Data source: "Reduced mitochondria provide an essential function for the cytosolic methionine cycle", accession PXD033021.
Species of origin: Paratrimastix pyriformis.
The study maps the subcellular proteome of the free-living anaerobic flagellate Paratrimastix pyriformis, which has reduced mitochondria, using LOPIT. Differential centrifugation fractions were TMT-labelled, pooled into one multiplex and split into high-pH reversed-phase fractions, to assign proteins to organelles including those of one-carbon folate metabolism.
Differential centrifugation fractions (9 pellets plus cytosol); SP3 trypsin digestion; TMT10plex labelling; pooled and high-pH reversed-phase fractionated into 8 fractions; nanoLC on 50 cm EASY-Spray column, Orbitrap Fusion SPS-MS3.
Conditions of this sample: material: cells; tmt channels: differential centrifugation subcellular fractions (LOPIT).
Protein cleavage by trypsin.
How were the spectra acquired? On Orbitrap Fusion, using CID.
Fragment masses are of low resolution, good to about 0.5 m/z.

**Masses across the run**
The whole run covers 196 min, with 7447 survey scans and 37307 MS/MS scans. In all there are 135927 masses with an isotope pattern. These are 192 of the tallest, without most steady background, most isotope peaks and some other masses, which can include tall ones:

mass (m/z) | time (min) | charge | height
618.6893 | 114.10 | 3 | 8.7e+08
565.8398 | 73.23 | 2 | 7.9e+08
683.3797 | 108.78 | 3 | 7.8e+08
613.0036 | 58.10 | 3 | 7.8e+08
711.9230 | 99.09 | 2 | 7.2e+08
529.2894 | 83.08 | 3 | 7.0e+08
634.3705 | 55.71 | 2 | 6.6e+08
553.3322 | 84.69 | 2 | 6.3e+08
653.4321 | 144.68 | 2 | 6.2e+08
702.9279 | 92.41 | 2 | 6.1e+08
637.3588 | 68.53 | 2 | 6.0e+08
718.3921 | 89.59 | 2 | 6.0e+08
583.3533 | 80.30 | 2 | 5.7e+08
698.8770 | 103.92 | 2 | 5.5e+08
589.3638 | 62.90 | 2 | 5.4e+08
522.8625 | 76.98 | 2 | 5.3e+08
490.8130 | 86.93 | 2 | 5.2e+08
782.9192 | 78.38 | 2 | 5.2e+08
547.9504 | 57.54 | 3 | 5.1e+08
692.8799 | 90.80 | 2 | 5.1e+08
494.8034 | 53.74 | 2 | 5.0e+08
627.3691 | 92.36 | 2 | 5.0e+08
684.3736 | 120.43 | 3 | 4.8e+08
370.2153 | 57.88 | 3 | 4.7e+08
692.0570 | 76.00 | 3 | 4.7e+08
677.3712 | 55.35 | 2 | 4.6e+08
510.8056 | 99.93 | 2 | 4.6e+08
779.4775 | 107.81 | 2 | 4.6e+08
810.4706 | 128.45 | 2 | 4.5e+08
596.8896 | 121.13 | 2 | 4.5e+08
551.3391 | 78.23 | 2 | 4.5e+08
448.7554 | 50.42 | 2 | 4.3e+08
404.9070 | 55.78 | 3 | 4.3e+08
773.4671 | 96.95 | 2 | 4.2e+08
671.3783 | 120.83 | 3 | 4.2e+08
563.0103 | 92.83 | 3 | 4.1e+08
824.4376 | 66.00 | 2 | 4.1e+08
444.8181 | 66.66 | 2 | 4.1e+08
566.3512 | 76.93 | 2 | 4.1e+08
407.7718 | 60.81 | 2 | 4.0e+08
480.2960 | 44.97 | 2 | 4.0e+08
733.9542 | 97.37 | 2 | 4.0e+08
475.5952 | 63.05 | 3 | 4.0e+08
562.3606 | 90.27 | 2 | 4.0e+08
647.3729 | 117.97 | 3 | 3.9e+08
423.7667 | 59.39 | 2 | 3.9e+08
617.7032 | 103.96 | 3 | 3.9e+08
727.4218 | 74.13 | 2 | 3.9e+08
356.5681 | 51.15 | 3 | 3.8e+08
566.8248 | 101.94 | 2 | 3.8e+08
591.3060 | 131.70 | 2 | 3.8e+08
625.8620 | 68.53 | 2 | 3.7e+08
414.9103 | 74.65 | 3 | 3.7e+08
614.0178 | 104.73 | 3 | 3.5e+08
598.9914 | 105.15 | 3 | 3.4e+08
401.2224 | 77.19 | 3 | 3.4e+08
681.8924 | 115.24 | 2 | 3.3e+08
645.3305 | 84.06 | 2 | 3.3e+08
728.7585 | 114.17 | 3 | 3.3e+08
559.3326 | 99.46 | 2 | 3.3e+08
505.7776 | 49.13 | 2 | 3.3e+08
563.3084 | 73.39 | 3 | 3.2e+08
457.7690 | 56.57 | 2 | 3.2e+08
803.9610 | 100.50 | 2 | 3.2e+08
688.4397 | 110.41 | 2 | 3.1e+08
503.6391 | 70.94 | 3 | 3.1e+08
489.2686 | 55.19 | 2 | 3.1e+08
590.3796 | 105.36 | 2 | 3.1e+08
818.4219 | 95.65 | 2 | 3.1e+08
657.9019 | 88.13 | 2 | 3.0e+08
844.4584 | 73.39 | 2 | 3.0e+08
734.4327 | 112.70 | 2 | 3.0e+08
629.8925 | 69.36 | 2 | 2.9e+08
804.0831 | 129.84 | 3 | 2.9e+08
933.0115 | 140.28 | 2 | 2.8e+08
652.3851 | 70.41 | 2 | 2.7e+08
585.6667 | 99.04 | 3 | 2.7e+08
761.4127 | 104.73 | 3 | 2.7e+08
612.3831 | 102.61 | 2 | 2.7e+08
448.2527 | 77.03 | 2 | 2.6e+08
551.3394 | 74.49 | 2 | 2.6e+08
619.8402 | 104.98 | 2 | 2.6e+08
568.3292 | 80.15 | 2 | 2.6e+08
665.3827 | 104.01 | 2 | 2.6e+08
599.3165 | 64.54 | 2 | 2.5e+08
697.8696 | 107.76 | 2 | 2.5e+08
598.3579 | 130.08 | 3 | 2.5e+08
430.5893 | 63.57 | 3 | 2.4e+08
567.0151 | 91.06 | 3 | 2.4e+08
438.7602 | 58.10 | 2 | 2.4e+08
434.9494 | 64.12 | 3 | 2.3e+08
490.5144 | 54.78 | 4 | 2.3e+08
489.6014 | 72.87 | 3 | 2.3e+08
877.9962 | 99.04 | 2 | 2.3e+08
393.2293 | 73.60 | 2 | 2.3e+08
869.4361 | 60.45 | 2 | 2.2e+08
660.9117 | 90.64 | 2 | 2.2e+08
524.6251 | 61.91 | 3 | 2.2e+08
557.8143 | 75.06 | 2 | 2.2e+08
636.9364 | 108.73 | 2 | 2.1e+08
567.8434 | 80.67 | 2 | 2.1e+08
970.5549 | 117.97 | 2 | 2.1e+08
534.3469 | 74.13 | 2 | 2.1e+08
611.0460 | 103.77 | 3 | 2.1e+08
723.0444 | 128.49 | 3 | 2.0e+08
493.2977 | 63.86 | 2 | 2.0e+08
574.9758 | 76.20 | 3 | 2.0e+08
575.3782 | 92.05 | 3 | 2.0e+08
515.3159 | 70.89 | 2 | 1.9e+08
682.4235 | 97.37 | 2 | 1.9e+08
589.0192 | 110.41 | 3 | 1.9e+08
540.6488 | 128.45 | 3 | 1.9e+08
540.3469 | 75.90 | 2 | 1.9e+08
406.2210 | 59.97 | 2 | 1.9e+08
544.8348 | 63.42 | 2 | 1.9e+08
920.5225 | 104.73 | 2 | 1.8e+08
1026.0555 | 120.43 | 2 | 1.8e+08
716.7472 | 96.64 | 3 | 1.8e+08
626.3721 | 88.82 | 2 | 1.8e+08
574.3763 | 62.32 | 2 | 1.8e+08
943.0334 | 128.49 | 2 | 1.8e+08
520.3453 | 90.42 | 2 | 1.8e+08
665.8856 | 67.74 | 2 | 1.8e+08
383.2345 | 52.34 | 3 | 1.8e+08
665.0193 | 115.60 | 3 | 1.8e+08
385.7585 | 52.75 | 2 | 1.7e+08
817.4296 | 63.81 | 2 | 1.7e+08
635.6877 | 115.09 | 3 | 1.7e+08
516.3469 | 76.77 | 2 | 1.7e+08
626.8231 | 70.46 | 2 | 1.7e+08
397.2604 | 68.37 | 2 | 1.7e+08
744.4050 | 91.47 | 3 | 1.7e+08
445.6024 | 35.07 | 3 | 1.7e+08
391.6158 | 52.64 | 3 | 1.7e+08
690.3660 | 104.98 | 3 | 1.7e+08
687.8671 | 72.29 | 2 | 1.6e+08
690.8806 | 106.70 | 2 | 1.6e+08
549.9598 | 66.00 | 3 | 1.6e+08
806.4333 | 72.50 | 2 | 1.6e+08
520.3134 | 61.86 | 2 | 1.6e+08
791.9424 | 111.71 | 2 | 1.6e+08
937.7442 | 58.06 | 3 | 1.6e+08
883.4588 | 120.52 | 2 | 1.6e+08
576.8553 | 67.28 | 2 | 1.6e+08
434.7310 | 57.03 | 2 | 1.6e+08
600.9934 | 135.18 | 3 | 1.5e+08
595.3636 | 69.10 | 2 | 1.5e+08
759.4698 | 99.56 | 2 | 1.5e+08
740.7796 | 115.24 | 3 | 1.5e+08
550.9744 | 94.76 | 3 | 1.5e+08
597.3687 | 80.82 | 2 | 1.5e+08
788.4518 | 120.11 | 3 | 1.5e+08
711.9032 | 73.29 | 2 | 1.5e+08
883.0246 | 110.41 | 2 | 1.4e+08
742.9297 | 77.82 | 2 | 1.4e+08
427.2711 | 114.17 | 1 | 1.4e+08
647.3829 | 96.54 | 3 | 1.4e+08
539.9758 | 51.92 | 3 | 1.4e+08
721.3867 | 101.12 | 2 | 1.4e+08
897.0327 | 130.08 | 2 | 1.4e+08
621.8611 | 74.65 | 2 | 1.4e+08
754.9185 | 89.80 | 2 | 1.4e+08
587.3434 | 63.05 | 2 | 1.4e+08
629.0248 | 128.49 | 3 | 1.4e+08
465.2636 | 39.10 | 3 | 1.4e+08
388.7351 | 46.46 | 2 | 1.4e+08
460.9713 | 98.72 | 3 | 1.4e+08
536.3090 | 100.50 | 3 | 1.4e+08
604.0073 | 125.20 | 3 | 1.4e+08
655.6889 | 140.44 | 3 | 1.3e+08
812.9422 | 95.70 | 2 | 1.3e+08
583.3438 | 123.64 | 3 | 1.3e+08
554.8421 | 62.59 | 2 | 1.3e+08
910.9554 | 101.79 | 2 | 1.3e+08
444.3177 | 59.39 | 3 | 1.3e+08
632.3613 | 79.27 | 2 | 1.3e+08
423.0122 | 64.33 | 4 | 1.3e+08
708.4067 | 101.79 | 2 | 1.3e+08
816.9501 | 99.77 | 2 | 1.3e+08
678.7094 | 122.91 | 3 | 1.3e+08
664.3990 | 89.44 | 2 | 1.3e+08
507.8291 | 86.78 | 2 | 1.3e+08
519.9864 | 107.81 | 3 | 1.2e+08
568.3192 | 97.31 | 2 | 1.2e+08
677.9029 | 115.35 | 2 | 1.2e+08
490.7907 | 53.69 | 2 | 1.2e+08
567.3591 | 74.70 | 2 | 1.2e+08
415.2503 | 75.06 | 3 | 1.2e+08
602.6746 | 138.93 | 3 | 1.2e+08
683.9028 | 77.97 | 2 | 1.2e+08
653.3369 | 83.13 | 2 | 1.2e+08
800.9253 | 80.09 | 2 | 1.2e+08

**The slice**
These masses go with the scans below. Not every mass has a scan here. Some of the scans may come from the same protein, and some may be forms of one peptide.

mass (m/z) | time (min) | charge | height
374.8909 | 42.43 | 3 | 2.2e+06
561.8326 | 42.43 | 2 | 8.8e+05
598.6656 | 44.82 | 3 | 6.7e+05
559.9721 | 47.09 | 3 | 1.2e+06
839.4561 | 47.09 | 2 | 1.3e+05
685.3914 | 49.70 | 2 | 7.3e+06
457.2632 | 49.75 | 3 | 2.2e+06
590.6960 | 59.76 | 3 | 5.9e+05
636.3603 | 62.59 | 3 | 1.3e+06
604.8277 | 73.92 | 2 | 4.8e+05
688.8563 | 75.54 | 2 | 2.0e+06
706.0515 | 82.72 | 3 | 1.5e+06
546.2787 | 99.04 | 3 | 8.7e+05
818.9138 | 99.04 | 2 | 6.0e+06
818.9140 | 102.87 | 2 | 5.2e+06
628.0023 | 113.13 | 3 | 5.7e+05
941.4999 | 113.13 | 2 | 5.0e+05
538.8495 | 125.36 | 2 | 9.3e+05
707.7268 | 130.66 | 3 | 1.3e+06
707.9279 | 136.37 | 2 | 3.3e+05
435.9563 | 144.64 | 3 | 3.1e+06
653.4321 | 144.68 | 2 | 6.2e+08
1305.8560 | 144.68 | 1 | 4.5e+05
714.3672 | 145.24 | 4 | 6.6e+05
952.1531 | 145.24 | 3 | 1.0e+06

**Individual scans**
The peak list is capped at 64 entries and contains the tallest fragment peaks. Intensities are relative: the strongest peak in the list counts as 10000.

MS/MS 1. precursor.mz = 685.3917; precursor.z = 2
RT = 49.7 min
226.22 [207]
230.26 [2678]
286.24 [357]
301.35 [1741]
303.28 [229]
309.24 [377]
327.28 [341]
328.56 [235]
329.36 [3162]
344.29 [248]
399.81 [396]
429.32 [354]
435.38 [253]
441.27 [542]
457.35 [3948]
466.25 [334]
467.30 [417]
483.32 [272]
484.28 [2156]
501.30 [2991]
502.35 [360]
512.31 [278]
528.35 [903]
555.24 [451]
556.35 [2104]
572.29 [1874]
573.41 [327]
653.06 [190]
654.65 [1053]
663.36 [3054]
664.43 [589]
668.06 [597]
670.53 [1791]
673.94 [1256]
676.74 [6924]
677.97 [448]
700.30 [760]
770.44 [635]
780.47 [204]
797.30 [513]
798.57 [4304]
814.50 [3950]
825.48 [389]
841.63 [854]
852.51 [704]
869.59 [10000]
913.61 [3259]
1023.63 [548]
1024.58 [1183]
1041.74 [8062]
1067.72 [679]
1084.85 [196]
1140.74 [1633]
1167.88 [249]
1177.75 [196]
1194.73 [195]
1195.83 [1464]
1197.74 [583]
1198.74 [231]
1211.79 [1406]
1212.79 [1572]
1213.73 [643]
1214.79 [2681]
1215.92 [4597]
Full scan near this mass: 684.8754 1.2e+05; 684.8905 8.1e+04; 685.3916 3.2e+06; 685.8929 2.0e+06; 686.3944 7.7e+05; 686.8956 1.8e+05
Candidate peptides:
1. [TMT6plex]-VQVNQAPTQR: 0.99
Peak labels: 286.24 y2-17, 301.35 a1, 303.28 y2, 329.36 b1, 429.32 a2, 457.35 b2, 483.32 y4-18, 484.28 y4-17, 501.30 y4, 502.35 y4 iso1, 528.35 a3, 556.35 b3, 572.29 y5, 573.41 y5 iso1, 670.53 b4, 676.74 prec-18^2+, 780.47 b5-18, 798.57 b5, 814.50 y7, 841.63 a6, 852.51 b6-17, 869.59 b6, 913.61 y8, 1023.63 y9-18, 1024.58 y9-17, 1041.74 y9, 1067.72 b8, 1177.75 b9-18, 1195.83 b9

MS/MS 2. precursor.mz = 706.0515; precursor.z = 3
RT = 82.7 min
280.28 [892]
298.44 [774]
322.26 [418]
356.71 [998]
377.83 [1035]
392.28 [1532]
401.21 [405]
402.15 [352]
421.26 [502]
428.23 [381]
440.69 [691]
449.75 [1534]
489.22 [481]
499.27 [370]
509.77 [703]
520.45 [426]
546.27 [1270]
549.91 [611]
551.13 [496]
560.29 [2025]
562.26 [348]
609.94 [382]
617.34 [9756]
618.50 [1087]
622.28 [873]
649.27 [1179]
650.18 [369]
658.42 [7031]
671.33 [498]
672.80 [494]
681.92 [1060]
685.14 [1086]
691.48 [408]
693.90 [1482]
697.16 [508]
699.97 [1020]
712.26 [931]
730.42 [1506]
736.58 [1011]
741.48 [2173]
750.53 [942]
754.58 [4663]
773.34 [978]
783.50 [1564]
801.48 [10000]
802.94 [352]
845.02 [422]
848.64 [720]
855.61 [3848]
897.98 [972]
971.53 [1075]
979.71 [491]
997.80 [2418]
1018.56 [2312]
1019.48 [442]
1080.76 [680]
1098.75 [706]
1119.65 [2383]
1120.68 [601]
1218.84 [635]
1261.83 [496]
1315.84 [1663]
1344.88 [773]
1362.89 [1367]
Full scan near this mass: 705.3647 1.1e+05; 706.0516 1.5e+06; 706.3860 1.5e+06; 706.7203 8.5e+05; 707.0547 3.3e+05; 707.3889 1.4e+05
Candidate peptides:
1. [TMT6plex]-ATSGPSAPVTYTHPVVFR: 0.99
Peak labels: 322.26 y2, 377.83 y6^2+, 421.26 y3, 428.23 y7^2+, 489.22 b3, 499.27 b9^2+, 509.77 y8^2+, 520.45 y4, 546.27 b4, 549.91 b10^2+, 560.29 y9^2+, 609.94 y10^2+, 617.34 y5, 618.50 y5 iso1, 658.42 y11^2+, 681.92 b12^2+, 685.14 y12-18^2+, 693.90 y12^2+, 730.42 b6, 736.58 y6-18, 741.48 b13-18^2+, 750.53 b13^2+, 754.58 y6, 783.50 b7-18, 801.48 b7, 848.64 b15^2+, 855.61 y7, 897.98 b16^2+, 971.53 b17^2+, 997.80 b9, 1018.56 y8, 1019.48 y8 iso1, 1098.75 b10, 1119.65 y9, 1120.68 y9 iso1, 1218.84 y10, 1261.83 b11, 1315.84 y11, 1362.89 b12

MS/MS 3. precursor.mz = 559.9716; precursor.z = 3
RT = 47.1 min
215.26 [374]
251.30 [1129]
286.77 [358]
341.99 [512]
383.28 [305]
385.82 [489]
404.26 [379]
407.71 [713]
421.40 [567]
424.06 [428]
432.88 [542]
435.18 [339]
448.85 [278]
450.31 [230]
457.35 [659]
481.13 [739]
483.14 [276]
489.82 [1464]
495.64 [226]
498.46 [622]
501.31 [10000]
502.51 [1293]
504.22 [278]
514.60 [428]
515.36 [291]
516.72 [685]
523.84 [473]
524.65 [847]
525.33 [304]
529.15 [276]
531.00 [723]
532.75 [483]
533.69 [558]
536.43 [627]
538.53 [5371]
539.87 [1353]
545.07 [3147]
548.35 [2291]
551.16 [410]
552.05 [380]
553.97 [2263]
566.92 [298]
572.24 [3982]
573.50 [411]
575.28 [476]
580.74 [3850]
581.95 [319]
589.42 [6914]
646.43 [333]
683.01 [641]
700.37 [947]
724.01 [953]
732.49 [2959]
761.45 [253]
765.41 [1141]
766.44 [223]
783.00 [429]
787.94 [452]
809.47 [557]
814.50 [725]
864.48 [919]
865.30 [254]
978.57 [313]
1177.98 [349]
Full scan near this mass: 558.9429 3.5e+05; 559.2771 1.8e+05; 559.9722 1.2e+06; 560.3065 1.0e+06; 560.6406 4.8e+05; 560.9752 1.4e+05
Relative to scan 1, the neutral mass is about 308.12 Da heavier. The peaks in common include that scan's y4, y5 and y7. Shifted by that mass: that scan's b2 to 765.41 (b7 here), b3 to 864.48 (b8 here), b4 to 978.57 (b9 here).
Candidate peptides:
1. LTVSHVQVNQAPTQR: 0.99
Peak labels: 215.26 b2, 251.30 y4^2+, 404.26 y3, 407.71 y7^2+, 432.88 b8^2+, 457.35 y8^2+, 489.82 b9^2+, 501.31 y4, 502.51 y4 iso1, 545.07 b10-18^2+, 572.24 y5, 580.74 b11-18^2+ or b11-17^2+, 589.42 b11^2+, 683.01 y12^2+, 700.37 y6, 732.49 y13^2+, 765.41 b7, 766.44 b7 iso1, 783.00 y14^2+, 814.50 y7, 864.48 b8, 865.30 b8 iso1, 978.57 b9

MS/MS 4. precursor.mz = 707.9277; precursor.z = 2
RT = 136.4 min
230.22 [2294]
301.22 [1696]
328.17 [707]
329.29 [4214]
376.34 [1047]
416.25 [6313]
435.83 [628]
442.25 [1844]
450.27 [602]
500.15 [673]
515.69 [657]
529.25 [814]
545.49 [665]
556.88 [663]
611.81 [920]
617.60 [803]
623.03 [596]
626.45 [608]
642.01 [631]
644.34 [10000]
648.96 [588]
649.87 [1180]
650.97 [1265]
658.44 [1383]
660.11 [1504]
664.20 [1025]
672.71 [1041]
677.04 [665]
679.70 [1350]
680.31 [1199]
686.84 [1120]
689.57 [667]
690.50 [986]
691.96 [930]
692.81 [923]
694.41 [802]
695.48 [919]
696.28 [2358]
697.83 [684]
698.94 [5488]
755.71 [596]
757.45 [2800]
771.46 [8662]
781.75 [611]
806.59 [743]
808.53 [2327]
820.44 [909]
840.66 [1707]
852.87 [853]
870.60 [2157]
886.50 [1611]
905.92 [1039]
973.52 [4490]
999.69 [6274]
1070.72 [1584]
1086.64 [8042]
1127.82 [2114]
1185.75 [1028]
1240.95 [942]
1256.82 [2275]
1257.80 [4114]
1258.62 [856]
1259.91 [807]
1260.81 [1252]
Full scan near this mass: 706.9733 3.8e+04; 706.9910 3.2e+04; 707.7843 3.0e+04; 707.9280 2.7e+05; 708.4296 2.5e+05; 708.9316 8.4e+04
Candidate peptides:
1. [TMT6plex]-VISDLLEAGIR: 0.99
Peak labels: 301.22 a1, 328.17 y3-17, 329.29 b1, 416.25 y4, 442.25 b2, 529.25 b3, 545.49 y5, 626.45 b4-18, 644.34 b4, 658.44 y6, 698.94 prec-18^2+, 757.45 b5, 771.46 y7, 870.60 b6, 886.50 y8, 973.52 y9, 999.69 b7, 1070.72 b8, 1086.64 y10

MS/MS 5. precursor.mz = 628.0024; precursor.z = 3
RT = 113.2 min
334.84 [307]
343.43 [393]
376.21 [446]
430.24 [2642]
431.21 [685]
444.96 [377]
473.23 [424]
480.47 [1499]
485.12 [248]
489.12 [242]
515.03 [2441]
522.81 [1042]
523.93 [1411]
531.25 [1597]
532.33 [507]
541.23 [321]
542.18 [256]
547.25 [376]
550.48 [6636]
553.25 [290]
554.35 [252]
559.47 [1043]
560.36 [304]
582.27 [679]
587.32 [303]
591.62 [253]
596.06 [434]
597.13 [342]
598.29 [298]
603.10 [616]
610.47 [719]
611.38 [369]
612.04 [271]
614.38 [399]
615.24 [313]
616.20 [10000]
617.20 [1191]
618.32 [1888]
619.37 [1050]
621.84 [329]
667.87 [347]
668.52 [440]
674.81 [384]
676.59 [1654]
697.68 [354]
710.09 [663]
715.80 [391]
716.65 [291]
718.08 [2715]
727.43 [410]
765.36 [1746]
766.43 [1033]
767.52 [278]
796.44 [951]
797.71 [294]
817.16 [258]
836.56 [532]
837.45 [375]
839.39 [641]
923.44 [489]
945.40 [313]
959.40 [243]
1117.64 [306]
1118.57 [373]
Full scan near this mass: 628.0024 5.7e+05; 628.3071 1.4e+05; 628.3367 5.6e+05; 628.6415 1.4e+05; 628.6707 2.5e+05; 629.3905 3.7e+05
Candidate peptides:
1. [TMT6plex]-IPIDQYSAFSTPSAR: 0.99
Peak labels: 430.24 y4, 431.21 y4 iso1, 480.47 b6^2+, 515.03 b7-18^2+, 523.93 b7^2+, 531.25 y5, 532.33 y5 iso1, 550.48 b8-18^2+, 559.47 b8^2+, 618.32 y6, 668.52 b4, 676.59 b10^2+, 718.08 b11-18^2+, 765.36 y7, 766.43 y7 iso1, 796.44 b5, 836.56 y8, 923.44 y9, 1117.64 b8

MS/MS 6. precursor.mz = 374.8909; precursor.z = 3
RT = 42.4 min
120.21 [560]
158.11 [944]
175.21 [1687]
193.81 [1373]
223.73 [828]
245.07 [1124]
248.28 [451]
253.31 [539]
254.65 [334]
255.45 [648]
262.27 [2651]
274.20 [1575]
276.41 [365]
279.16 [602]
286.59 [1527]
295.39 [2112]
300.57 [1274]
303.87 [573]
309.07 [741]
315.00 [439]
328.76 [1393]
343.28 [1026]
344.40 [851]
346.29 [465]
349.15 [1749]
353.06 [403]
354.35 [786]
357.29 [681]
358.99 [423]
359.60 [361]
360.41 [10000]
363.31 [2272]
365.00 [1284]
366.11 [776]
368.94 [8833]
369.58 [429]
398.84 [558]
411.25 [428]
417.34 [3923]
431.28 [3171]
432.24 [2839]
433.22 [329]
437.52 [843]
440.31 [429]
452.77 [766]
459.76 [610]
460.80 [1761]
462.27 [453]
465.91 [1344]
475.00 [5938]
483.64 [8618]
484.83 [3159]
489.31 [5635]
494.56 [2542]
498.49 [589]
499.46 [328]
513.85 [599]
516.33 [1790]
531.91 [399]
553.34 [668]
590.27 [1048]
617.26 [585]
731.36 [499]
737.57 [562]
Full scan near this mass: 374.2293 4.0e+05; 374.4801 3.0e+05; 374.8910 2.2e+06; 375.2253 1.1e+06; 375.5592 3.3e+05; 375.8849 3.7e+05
Candidate peptides:
1. [TMT6plex]-RFTGGISR: 0.98
Peak labels: 120.21 F immonium, 158.11 y1-17, 175.21 y1, 193.81 b1^2+, 245.07 y5^2+ or y2-17, 262.27 y2, 346.29 b4^2+, 357.29 y3-18, 360.41 y7-18^2+, 368.94 prec-18^3+, 431.28 b6^2+, 465.91 b7-18^2+, 475.00 b7^2+, 489.31 y5, 516.33 b2-17, 590.27 y6, 737.57 y7

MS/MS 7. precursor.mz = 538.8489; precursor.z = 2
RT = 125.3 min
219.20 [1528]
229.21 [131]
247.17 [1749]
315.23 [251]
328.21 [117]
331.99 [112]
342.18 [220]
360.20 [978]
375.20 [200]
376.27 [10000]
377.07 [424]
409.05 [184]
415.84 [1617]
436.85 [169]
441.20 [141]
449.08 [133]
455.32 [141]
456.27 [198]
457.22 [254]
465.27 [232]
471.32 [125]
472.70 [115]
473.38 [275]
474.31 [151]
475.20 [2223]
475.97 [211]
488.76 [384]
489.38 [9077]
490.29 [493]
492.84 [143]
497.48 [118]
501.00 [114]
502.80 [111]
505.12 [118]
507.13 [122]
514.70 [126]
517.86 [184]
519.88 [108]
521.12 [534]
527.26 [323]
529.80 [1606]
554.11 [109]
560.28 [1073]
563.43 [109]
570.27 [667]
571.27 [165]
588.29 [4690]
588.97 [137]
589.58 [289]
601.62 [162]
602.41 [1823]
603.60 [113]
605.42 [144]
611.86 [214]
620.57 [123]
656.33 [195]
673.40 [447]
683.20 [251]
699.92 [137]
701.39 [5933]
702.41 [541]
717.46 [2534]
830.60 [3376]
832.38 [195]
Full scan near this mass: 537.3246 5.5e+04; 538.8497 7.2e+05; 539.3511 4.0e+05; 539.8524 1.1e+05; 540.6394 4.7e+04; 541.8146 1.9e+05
Candidate peptides:
1. FVLDLLK[TMT6plex]: 0.99
Peak labels: 219.20 a2, 247.17 b2, 342.18 b3-18, 360.20 b3, 376.27 y1, 415.84 y5^2+, 457.22 b4-18, 465.27 y6^2+, 475.20 b4, 489.38 y2, 490.29 y2 iso1, 529.80 prec-18^2+, 560.28 a5, 570.27 b5-18, 571.27 b5-18 iso1, 588.29 b5, 602.41 y3, 603.60 y3 iso1, 673.40 a6, 701.39 b6, 702.41 b6 iso1, 717.46 y4, 830.60 y5

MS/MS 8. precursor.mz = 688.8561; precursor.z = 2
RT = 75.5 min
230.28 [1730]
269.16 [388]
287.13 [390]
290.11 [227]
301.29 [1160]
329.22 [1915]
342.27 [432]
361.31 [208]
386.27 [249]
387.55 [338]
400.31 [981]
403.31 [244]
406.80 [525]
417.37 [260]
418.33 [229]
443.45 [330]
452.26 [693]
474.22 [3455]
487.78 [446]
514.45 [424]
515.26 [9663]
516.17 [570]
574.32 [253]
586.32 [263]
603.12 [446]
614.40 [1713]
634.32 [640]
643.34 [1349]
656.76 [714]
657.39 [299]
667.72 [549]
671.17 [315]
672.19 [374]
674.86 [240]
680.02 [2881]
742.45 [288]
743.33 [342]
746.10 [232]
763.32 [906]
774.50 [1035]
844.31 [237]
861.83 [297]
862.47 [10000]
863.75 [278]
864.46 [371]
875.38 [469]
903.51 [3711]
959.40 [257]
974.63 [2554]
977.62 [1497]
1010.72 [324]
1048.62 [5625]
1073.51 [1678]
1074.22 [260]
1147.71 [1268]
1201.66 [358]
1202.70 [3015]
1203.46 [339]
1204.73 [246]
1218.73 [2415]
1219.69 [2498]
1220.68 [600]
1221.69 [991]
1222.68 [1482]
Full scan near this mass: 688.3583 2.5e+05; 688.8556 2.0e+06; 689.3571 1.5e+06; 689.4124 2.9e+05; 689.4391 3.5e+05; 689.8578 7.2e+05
Candidate peptides:
1. [TMT6plex]-VADVC[Carbamidomethyl]EAVER: 0.99
Peak labels: 287.13 y2-17, 301.29 a1, 329.22 b1, 386.27 y3-17, 400.31 b2, 403.31 y3, 474.22 y4, 515.26 b3, 516.17 b3 iso1, 614.40 b4, 680.02 prec-18^2+, 763.32 y6, 774.50 b5, 844.31 y7-18, 862.47 y7, 903.51 b6, 959.40 y8-18, 974.63 b7, 977.62 y8, 1048.62 y9, 1073.51 b8, 1202.70 b9

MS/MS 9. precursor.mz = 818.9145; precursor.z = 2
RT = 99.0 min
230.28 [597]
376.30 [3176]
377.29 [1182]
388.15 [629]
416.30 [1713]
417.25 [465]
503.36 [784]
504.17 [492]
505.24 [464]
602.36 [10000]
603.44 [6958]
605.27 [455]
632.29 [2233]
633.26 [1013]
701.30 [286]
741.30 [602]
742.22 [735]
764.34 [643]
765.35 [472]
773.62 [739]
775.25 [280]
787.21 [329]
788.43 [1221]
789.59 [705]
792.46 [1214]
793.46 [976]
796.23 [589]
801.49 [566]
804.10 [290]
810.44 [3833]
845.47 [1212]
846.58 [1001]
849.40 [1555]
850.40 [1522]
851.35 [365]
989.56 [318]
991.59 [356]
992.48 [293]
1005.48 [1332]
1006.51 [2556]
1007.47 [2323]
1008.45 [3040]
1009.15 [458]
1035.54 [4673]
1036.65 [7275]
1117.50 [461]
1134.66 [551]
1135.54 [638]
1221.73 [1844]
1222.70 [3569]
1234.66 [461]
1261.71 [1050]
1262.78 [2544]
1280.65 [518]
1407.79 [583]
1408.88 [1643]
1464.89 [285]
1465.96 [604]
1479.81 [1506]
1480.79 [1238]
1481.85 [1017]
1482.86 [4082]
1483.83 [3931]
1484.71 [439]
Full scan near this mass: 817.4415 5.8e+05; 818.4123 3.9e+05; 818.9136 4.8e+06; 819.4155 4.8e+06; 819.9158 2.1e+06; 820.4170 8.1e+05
Candidate peptides:
1. [TMT6plex]-WSQ[Deamidated]C[Carbamidomethyl]GWPEK[TMT6plex]: 0.99
Peak labels: 376.30 y1, 416.30 b1, 417.25 b1 iso1, 602.36 y3, 632.29 b3, 633.26 b3 iso1, 764.34 a4, 775.25 b4-17, 788.43 y4, 789.59 y4 iso1, 792.46 b4, 845.47 y5, 849.40 b5, 1005.48 y6, 1035.54 b6, 1117.50 y7-17, 1134.66 y7, 1221.73 y8, 1261.71 b8

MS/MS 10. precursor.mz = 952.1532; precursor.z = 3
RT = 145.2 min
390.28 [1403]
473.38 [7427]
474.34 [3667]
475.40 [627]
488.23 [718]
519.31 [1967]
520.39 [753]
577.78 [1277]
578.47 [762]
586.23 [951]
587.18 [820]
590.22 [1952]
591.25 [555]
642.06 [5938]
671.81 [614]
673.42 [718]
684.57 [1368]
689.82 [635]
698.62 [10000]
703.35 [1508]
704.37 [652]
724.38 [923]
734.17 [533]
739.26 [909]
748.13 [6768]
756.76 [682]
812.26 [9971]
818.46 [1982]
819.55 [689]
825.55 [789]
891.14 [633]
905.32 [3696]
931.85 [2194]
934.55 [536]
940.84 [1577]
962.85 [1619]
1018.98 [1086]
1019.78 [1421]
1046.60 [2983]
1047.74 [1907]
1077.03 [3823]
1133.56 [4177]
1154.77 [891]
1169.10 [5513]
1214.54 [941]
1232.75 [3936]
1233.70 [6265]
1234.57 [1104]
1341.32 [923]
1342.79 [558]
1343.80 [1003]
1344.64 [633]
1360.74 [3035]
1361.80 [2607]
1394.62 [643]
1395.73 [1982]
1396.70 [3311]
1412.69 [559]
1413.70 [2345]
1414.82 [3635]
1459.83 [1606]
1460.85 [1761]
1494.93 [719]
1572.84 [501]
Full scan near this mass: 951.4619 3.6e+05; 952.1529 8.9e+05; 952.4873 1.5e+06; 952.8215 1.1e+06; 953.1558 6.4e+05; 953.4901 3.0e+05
Candidate peptides:
1. [TMT6plex]-EEVHTLTDQLVQWDLDLAESQR: 0.99
Peak labels: 390.28 y3, 488.23 b2, 519.31 y4, 577.78 b8^2+, 590.22 y5, 591.25 y5 iso1, 642.06 b9^2+, 671.81 y11-18^2+, 698.62 b10^2+, 703.35 y6, 704.37 y6 iso1, 724.38 b4, 748.13 b11^2+, 756.76 y19^3+, 812.26 b12^2+, 818.46 y7, 819.55 y7 iso1, 825.55 b5, 905.32 b13^2+, 962.85 b14^2+, 1018.98 b15^2+, 1046.60 y9, 1047.74 y9 iso1, 1077.03 b16^2+, 1133.56 b17^2+, 1154.77 b8, 1232.75 y10, 1342.79 y11-18, 1360.74 y11, 1361.80 y11 iso1, 1395.73 b10, 1459.83 y12, 1460.85 y12 iso1, 1494.93 b11, 1572.84 y13

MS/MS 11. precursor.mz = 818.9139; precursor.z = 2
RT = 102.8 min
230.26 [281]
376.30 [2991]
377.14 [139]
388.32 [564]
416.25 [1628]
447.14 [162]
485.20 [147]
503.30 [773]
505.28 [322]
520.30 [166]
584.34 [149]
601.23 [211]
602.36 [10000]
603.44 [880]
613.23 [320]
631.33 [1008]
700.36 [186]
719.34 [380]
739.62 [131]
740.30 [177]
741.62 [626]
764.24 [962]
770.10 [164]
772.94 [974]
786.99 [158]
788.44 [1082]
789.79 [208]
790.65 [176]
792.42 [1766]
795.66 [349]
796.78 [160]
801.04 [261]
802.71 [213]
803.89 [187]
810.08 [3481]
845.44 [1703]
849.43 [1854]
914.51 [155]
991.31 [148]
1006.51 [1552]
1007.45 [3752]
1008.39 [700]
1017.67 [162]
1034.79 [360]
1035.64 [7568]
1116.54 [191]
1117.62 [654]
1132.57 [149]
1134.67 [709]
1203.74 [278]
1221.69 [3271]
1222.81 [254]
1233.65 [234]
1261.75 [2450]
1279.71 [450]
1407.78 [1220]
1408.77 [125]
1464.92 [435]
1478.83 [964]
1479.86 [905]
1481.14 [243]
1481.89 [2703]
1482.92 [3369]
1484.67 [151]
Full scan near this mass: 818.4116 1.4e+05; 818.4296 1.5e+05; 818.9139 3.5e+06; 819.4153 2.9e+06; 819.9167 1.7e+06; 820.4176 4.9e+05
The same precursor as scan 9, but 4 min later. Shared peaks include scan 9's b6, b8, y1, y3, y4, y5, y7 and y8.
Candidate peptides:
1. [TMT6plex]-WSQ[Deamidated]C[Carbamidomethyl]GWPEK[TMT6plex]: 0.90
Peak labels: 376.30 y1, 377.14 y1 iso1, 388.32 a1, 416.25 b1, 503.30 b2, 505.28 y2, 602.36 y3, 603.44 y3 iso1, 788.44 y4, 792.42 b4, 810.08 prec-18^2+, 845.44 y5, 849.43 b5, 1007.45 a6, 1035.64 b6, 1116.54 y7-18, 1117.62 y7-17, 1132.57 b7, 1134.67 y7, 1203.74 y8-18, 1221.69 y8, 1222.81 y8 iso1, 1233.65 a8, 1261.75 b8

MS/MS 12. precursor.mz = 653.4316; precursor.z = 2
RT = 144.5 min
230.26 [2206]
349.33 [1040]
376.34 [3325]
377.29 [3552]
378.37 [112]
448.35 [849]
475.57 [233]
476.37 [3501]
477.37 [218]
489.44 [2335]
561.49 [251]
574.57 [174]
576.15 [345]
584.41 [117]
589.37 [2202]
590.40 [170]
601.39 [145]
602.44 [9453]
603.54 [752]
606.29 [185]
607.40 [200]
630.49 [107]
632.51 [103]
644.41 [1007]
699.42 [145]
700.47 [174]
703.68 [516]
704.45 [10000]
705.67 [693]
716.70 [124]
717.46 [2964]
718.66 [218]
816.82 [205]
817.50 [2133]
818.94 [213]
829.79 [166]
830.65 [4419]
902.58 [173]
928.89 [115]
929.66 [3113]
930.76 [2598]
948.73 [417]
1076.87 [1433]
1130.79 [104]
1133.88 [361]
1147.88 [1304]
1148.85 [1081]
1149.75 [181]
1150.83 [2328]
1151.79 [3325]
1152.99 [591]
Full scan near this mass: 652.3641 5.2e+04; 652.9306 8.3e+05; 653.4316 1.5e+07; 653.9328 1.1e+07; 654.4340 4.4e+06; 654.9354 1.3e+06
Compared with scan 7, this peptide measures about 229.17 Da heavier. The peaks in common include scan 7's y1, y2, y3, y4 and y5. Shifted by that mass: that scan's b2 to 476.37, b3 to 589.37, b4 to 704.45, b5 to 817.50.
Candidate peptides:
1. [TMT6plex]-FVLDLLK[TMT6plex]: 0.99
Peak labels: 349.33 a1, 376.34 y1, 377.29 b1, 378.37 b1 iso1, 448.35 a2, 476.37 b2, 477.37 b2 iso1, 489.44 y2, 561.49 a3, 589.37 b3, 590.40 b3 iso1, 602.44 y3, 603.54 y3 iso1, 644.41 prec-18^2+, 704.45 b4, 717.46 y4, 817.50 b5, 830.65 y5, 929.66 y6

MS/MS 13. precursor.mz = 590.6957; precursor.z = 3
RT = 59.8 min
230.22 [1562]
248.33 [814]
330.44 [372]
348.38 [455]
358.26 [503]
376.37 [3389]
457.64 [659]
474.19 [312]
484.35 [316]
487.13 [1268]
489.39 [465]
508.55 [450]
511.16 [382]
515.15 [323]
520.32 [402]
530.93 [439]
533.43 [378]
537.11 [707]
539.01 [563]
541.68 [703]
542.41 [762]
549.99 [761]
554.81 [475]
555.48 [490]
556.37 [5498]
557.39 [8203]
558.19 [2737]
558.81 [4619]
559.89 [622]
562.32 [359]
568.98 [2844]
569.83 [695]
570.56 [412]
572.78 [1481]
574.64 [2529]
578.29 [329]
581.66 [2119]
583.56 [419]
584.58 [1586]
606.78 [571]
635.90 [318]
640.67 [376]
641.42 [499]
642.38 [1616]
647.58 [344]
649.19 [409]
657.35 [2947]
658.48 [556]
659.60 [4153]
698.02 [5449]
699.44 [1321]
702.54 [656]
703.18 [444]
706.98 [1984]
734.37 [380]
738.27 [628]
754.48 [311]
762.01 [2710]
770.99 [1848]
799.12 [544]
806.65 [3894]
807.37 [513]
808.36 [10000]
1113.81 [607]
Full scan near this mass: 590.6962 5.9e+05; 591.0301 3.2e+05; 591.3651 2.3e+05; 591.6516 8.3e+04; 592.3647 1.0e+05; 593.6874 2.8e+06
Candidate peptides:
1. [TMT6plex]-QEAVPK[TMT6plex]PADK[TMT6plex]: 0.99
Peak labels: 376.37 y1, 487.13 b2, 556.37 b6^2+, 557.39 y6^2+, 562.32 y3, 641.42 y4-18, 642.38 y8^2+ or y4-17, 657.35 b4, 658.48 b4 iso1, 659.60 y4, 698.02 b9^2+, 706.98 y9^2+, 754.48 b5, 1113.81 y6

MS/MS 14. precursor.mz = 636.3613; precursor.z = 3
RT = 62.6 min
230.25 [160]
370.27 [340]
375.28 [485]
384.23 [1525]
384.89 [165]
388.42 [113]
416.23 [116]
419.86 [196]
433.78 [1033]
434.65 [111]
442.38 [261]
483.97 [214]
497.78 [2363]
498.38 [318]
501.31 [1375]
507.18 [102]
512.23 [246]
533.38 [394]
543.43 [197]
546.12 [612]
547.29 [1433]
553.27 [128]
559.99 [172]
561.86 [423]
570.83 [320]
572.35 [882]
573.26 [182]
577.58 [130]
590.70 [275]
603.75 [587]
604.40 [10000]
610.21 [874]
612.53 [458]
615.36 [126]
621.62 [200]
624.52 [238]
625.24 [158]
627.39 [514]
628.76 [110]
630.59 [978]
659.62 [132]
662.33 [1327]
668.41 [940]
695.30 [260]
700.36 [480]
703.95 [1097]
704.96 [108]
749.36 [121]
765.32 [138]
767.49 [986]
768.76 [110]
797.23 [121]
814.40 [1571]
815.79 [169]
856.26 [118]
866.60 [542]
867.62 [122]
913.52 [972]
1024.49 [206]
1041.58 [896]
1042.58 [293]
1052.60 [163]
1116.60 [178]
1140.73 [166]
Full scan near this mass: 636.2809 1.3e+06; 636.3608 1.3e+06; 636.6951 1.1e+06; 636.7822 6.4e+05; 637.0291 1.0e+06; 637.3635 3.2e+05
Relative to scan 3, this peptide measures about 229.17 Da heavier. Shared peaks include that scan's y4, y5, y6 and y7. Shifted by that mass, divided by the ion's charge: scan 3's b8^2+ to 547.29, b9^2+ to 604.40, b11^2+ to 703.95.
Candidate peptides:
1. [TMT6plex]-LTVSHVQVNQAPTQR: 0.99
Peak labels: 384.23 b5^2+, 433.78 b6^2+, 497.78 b7^2+, 501.31 y4, 547.29 b8^2+, 561.86 y10-18^2+, 570.83 y10^2+, 572.35 y5, 573.26 y5 iso1, 604.40 b9^2+, 612.53 b4-18, 668.41 b10^2+, 700.36 y6, 703.95 b11^2+, 767.49 b5, 814.40 y7, 866.60 b6, 867.62 b6 iso1, 913.52 y8, 1041.58 y9, 1042.58 y9 iso1

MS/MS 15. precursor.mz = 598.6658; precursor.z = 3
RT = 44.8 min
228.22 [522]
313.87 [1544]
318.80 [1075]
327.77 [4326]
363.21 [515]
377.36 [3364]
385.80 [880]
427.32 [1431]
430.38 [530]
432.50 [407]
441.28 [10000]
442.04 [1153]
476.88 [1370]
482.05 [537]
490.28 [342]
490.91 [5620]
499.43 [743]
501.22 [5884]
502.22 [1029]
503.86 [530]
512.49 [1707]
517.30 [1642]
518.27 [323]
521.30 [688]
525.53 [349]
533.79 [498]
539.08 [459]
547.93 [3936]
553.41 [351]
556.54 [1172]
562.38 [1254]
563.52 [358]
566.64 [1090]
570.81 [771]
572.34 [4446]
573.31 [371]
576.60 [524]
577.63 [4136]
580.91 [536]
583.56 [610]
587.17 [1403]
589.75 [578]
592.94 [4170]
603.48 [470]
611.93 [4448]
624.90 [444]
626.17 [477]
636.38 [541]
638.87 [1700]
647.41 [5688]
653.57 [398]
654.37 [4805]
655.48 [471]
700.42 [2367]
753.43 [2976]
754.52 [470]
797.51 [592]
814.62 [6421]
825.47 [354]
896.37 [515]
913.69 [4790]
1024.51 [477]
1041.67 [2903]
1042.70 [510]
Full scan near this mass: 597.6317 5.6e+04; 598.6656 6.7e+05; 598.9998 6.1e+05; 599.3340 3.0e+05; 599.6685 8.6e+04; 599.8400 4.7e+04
Relative to scan 14, this peptide measures about 113.09 Da lighter. Recurring here: scan 14's y4, y5, y6, y7, y8, y9 and y10^2+. Moved by the same mass, divided by the ion's charge: that scan's b5 to 654.37 (b4 here), b5^2+ to 327.77 (b4^2+ here), b6 to 753.43 (b5 here), b6^2+ to 377.36 (b5^2+ here), b7^2+ to 441.28 (b6^2+ here).
Candidate peptides:
1. [TMT6plex]-TVSHVQVNQAPTQR: 0.99
Peak labels: 327.77 b4^2+, 377.36 b5^2+, 430.38 b2, 441.28 b6^2+, 490.91 b7^2+, 501.22 y4, 502.22 y4 iso1, 512.49 y9-18^2+, 517.30 b3, 518.27 b3 iso1, 521.30 y9^2+, 547.93 b8^2+, 570.81 y10^2+, 572.34 y5, 573.31 y5 iso1, 592.94 prec-18^3+, 611.93 b9^2+, 636.38 b4-18, 647.41 b10^2+, 654.37 b4, 655.48 b4 iso1, 700.42 y6, 753.43 b5, 754.52 b5 iso1, 814.62 y7, 913.69 y8, 1024.51 y9-17, 1041.67 y9, 1042.70 y9 iso1

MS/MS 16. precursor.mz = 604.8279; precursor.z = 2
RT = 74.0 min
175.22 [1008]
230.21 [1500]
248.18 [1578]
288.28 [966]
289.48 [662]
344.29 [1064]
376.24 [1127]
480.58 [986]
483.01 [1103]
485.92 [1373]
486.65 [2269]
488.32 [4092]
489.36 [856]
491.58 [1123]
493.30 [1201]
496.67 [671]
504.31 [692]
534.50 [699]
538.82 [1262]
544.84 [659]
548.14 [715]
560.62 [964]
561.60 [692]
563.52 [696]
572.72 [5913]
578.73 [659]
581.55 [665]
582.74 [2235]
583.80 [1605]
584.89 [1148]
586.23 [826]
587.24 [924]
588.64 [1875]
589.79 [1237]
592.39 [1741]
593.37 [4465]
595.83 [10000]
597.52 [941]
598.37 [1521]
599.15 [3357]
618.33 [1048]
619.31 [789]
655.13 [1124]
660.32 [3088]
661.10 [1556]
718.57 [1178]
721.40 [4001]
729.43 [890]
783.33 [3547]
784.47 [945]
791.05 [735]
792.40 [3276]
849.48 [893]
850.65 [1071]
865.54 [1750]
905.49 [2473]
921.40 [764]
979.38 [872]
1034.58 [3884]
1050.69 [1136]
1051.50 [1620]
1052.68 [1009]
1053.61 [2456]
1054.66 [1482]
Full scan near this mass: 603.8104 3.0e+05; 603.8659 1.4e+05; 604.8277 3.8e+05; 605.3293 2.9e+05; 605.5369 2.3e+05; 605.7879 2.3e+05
Candidate peptides:
1. [TMT6plex]-NFTEAIER: 0.90
Peak labels: 175.22 y1, 344.29 b1, 488.32 y4, 489.36 y4 iso1, 592.39 b3, 595.83 prec-18^2+, 721.40 b4, 792.40 b5, 865.54 y7, 905.49 b6, 1034.58 b7

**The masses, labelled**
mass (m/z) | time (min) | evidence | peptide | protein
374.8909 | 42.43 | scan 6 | [TMT6plex]-RFTGGISR | 60S ribosomal protein L17 (A0ABQ8UDM6)
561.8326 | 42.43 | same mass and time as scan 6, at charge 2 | [TMT6plex]-RFTGGISR | 60S ribosomal protein L17 (A0ABQ8UDM6)
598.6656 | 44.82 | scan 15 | [TMT6plex]-TVSHVQVNQAPTQR | 60S ribosomal protein L17 (A0ABQ8UDM6)
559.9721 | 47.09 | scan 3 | LTVSHVQVNQAPTQR | 60S ribosomal protein L17 (A0ABQ8UDM6)
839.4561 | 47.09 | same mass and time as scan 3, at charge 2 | LTVSHVQVNQAPTQR | 60S ribosomal protein L17 (A0ABQ8UDM6)
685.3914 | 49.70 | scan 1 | [TMT6plex]-VQVNQAPTQR | 60S ribosomal protein L17 (A0ABQ8UDM6)
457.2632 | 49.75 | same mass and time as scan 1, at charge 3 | [TMT6plex]-VQVNQAPTQR | 60S ribosomal protein L17 (A0ABQ8UDM6)
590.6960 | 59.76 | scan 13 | [TMT6plex]-QEAVPK[TMT6plex]PADK[TMT6plex] | 60S ribosomal protein L17 (A0ABQ8UDM6)
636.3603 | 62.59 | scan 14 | [TMT6plex]-LTVSHVQVNQAPTQR | 60S ribosomal protein L17 (A0ABQ8UDM6)
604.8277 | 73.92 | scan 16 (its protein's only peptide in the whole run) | [TMT6plex]-NFTEAIER | Uncharacterized protein (A0ABQ8ULE0) (rests on one peptide)
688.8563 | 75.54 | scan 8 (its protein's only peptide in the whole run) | [TMT6plex]-VADVC[Carbamidomethyl]EAVER | Phospholipid-transporting ATPase (A0ABQ8URX3) (rests on one peptide)
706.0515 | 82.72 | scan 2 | [TMT6plex]-ATSGPSAPVTYTHPVVFR | E3 ubiquitin-protein ligase HECTD1 (A0ABQ8UFU3)
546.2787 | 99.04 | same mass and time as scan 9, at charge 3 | [TMT6plex]-WSQ[Deamidated]C[Carbamidomethyl]GWPEK[TMT6plex] | 60S ribosomal protein L17 (A0ABQ8UDM6)
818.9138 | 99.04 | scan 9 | [TMT6plex]-WSQ[Deamidated]C[Carbamidomethyl]GWPEK[TMT6plex] | 60S ribosomal protein L17 (A0ABQ8UDM6)
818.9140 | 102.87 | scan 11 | [TMT6plex]-WSQ[Deamidated]C[Carbamidomethyl]GWPEK[TMT6plex] | 60S ribosomal protein L17 (A0ABQ8UDM6)
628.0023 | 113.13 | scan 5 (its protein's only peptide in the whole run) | [TMT6plex]-IPIDQYSAFSTPSAR | Galactose oxidase (A0ABQ8U9H0) (rests on one peptide)
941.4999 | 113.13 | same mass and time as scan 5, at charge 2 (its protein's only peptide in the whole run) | [TMT6plex]-IPIDQYSAFSTPSAR | Galactose oxidase (A0ABQ8U9H0) (rests on one peptide)
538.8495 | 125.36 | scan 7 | FVLDLLK[TMT6plex] | 60S ribosomal protein L17 (A0ABQ8UDM6)
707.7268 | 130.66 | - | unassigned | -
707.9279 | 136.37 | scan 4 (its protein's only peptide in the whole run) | [TMT6plex]-VISDLLEAGIR | Phospholipid-transporting P-type ATPase (A0ABQ8U7R3) (rests on one peptide)
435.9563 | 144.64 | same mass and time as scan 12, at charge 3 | [TMT6plex]-FVLDLLK[TMT6plex] | 60S ribosomal protein L17 (A0ABQ8UDM6)
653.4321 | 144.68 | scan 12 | [TMT6plex]-FVLDLLK[TMT6plex] | 60S ribosomal protein L17 (A0ABQ8UDM6)
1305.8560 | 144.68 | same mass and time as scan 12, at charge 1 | [TMT6plex]-FVLDLLK[TMT6plex] | 60S ribosomal protein L17 (A0ABQ8UDM6)
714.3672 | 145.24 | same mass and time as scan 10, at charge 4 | [TMT6plex]-EEVHTLTDQLVQWDLDLAESQR | E3 ubiquitin-protein ligase HECTD1 (A0ABQ8UFU3)
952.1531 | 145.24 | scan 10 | [TMT6plex]-EEVHTLTDQLVQWDLDLAESQR | E3 ubiquitin-protein ligase HECTD1 (A0ABQ8UFU3)

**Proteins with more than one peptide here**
- Scans 1, 3, 6, 7, 9, 11, 12, 13, 14 and 15: 7 peptides of 60S ribosomal protein L17 (PAPYR_9560, A0ABQ8UDM6). These scans cover residues 68-75, 84-92, 96-102, 118-132 and 160-169 of its 170 residues.
- Scans 2 and 10: 2 peptides of E3 ubiquitin-protein ligase HECTD1 (PAPYR_7289, A0ABQ8UFU3). These scans cover residues 286-307 and 501-518 of its 698 residues.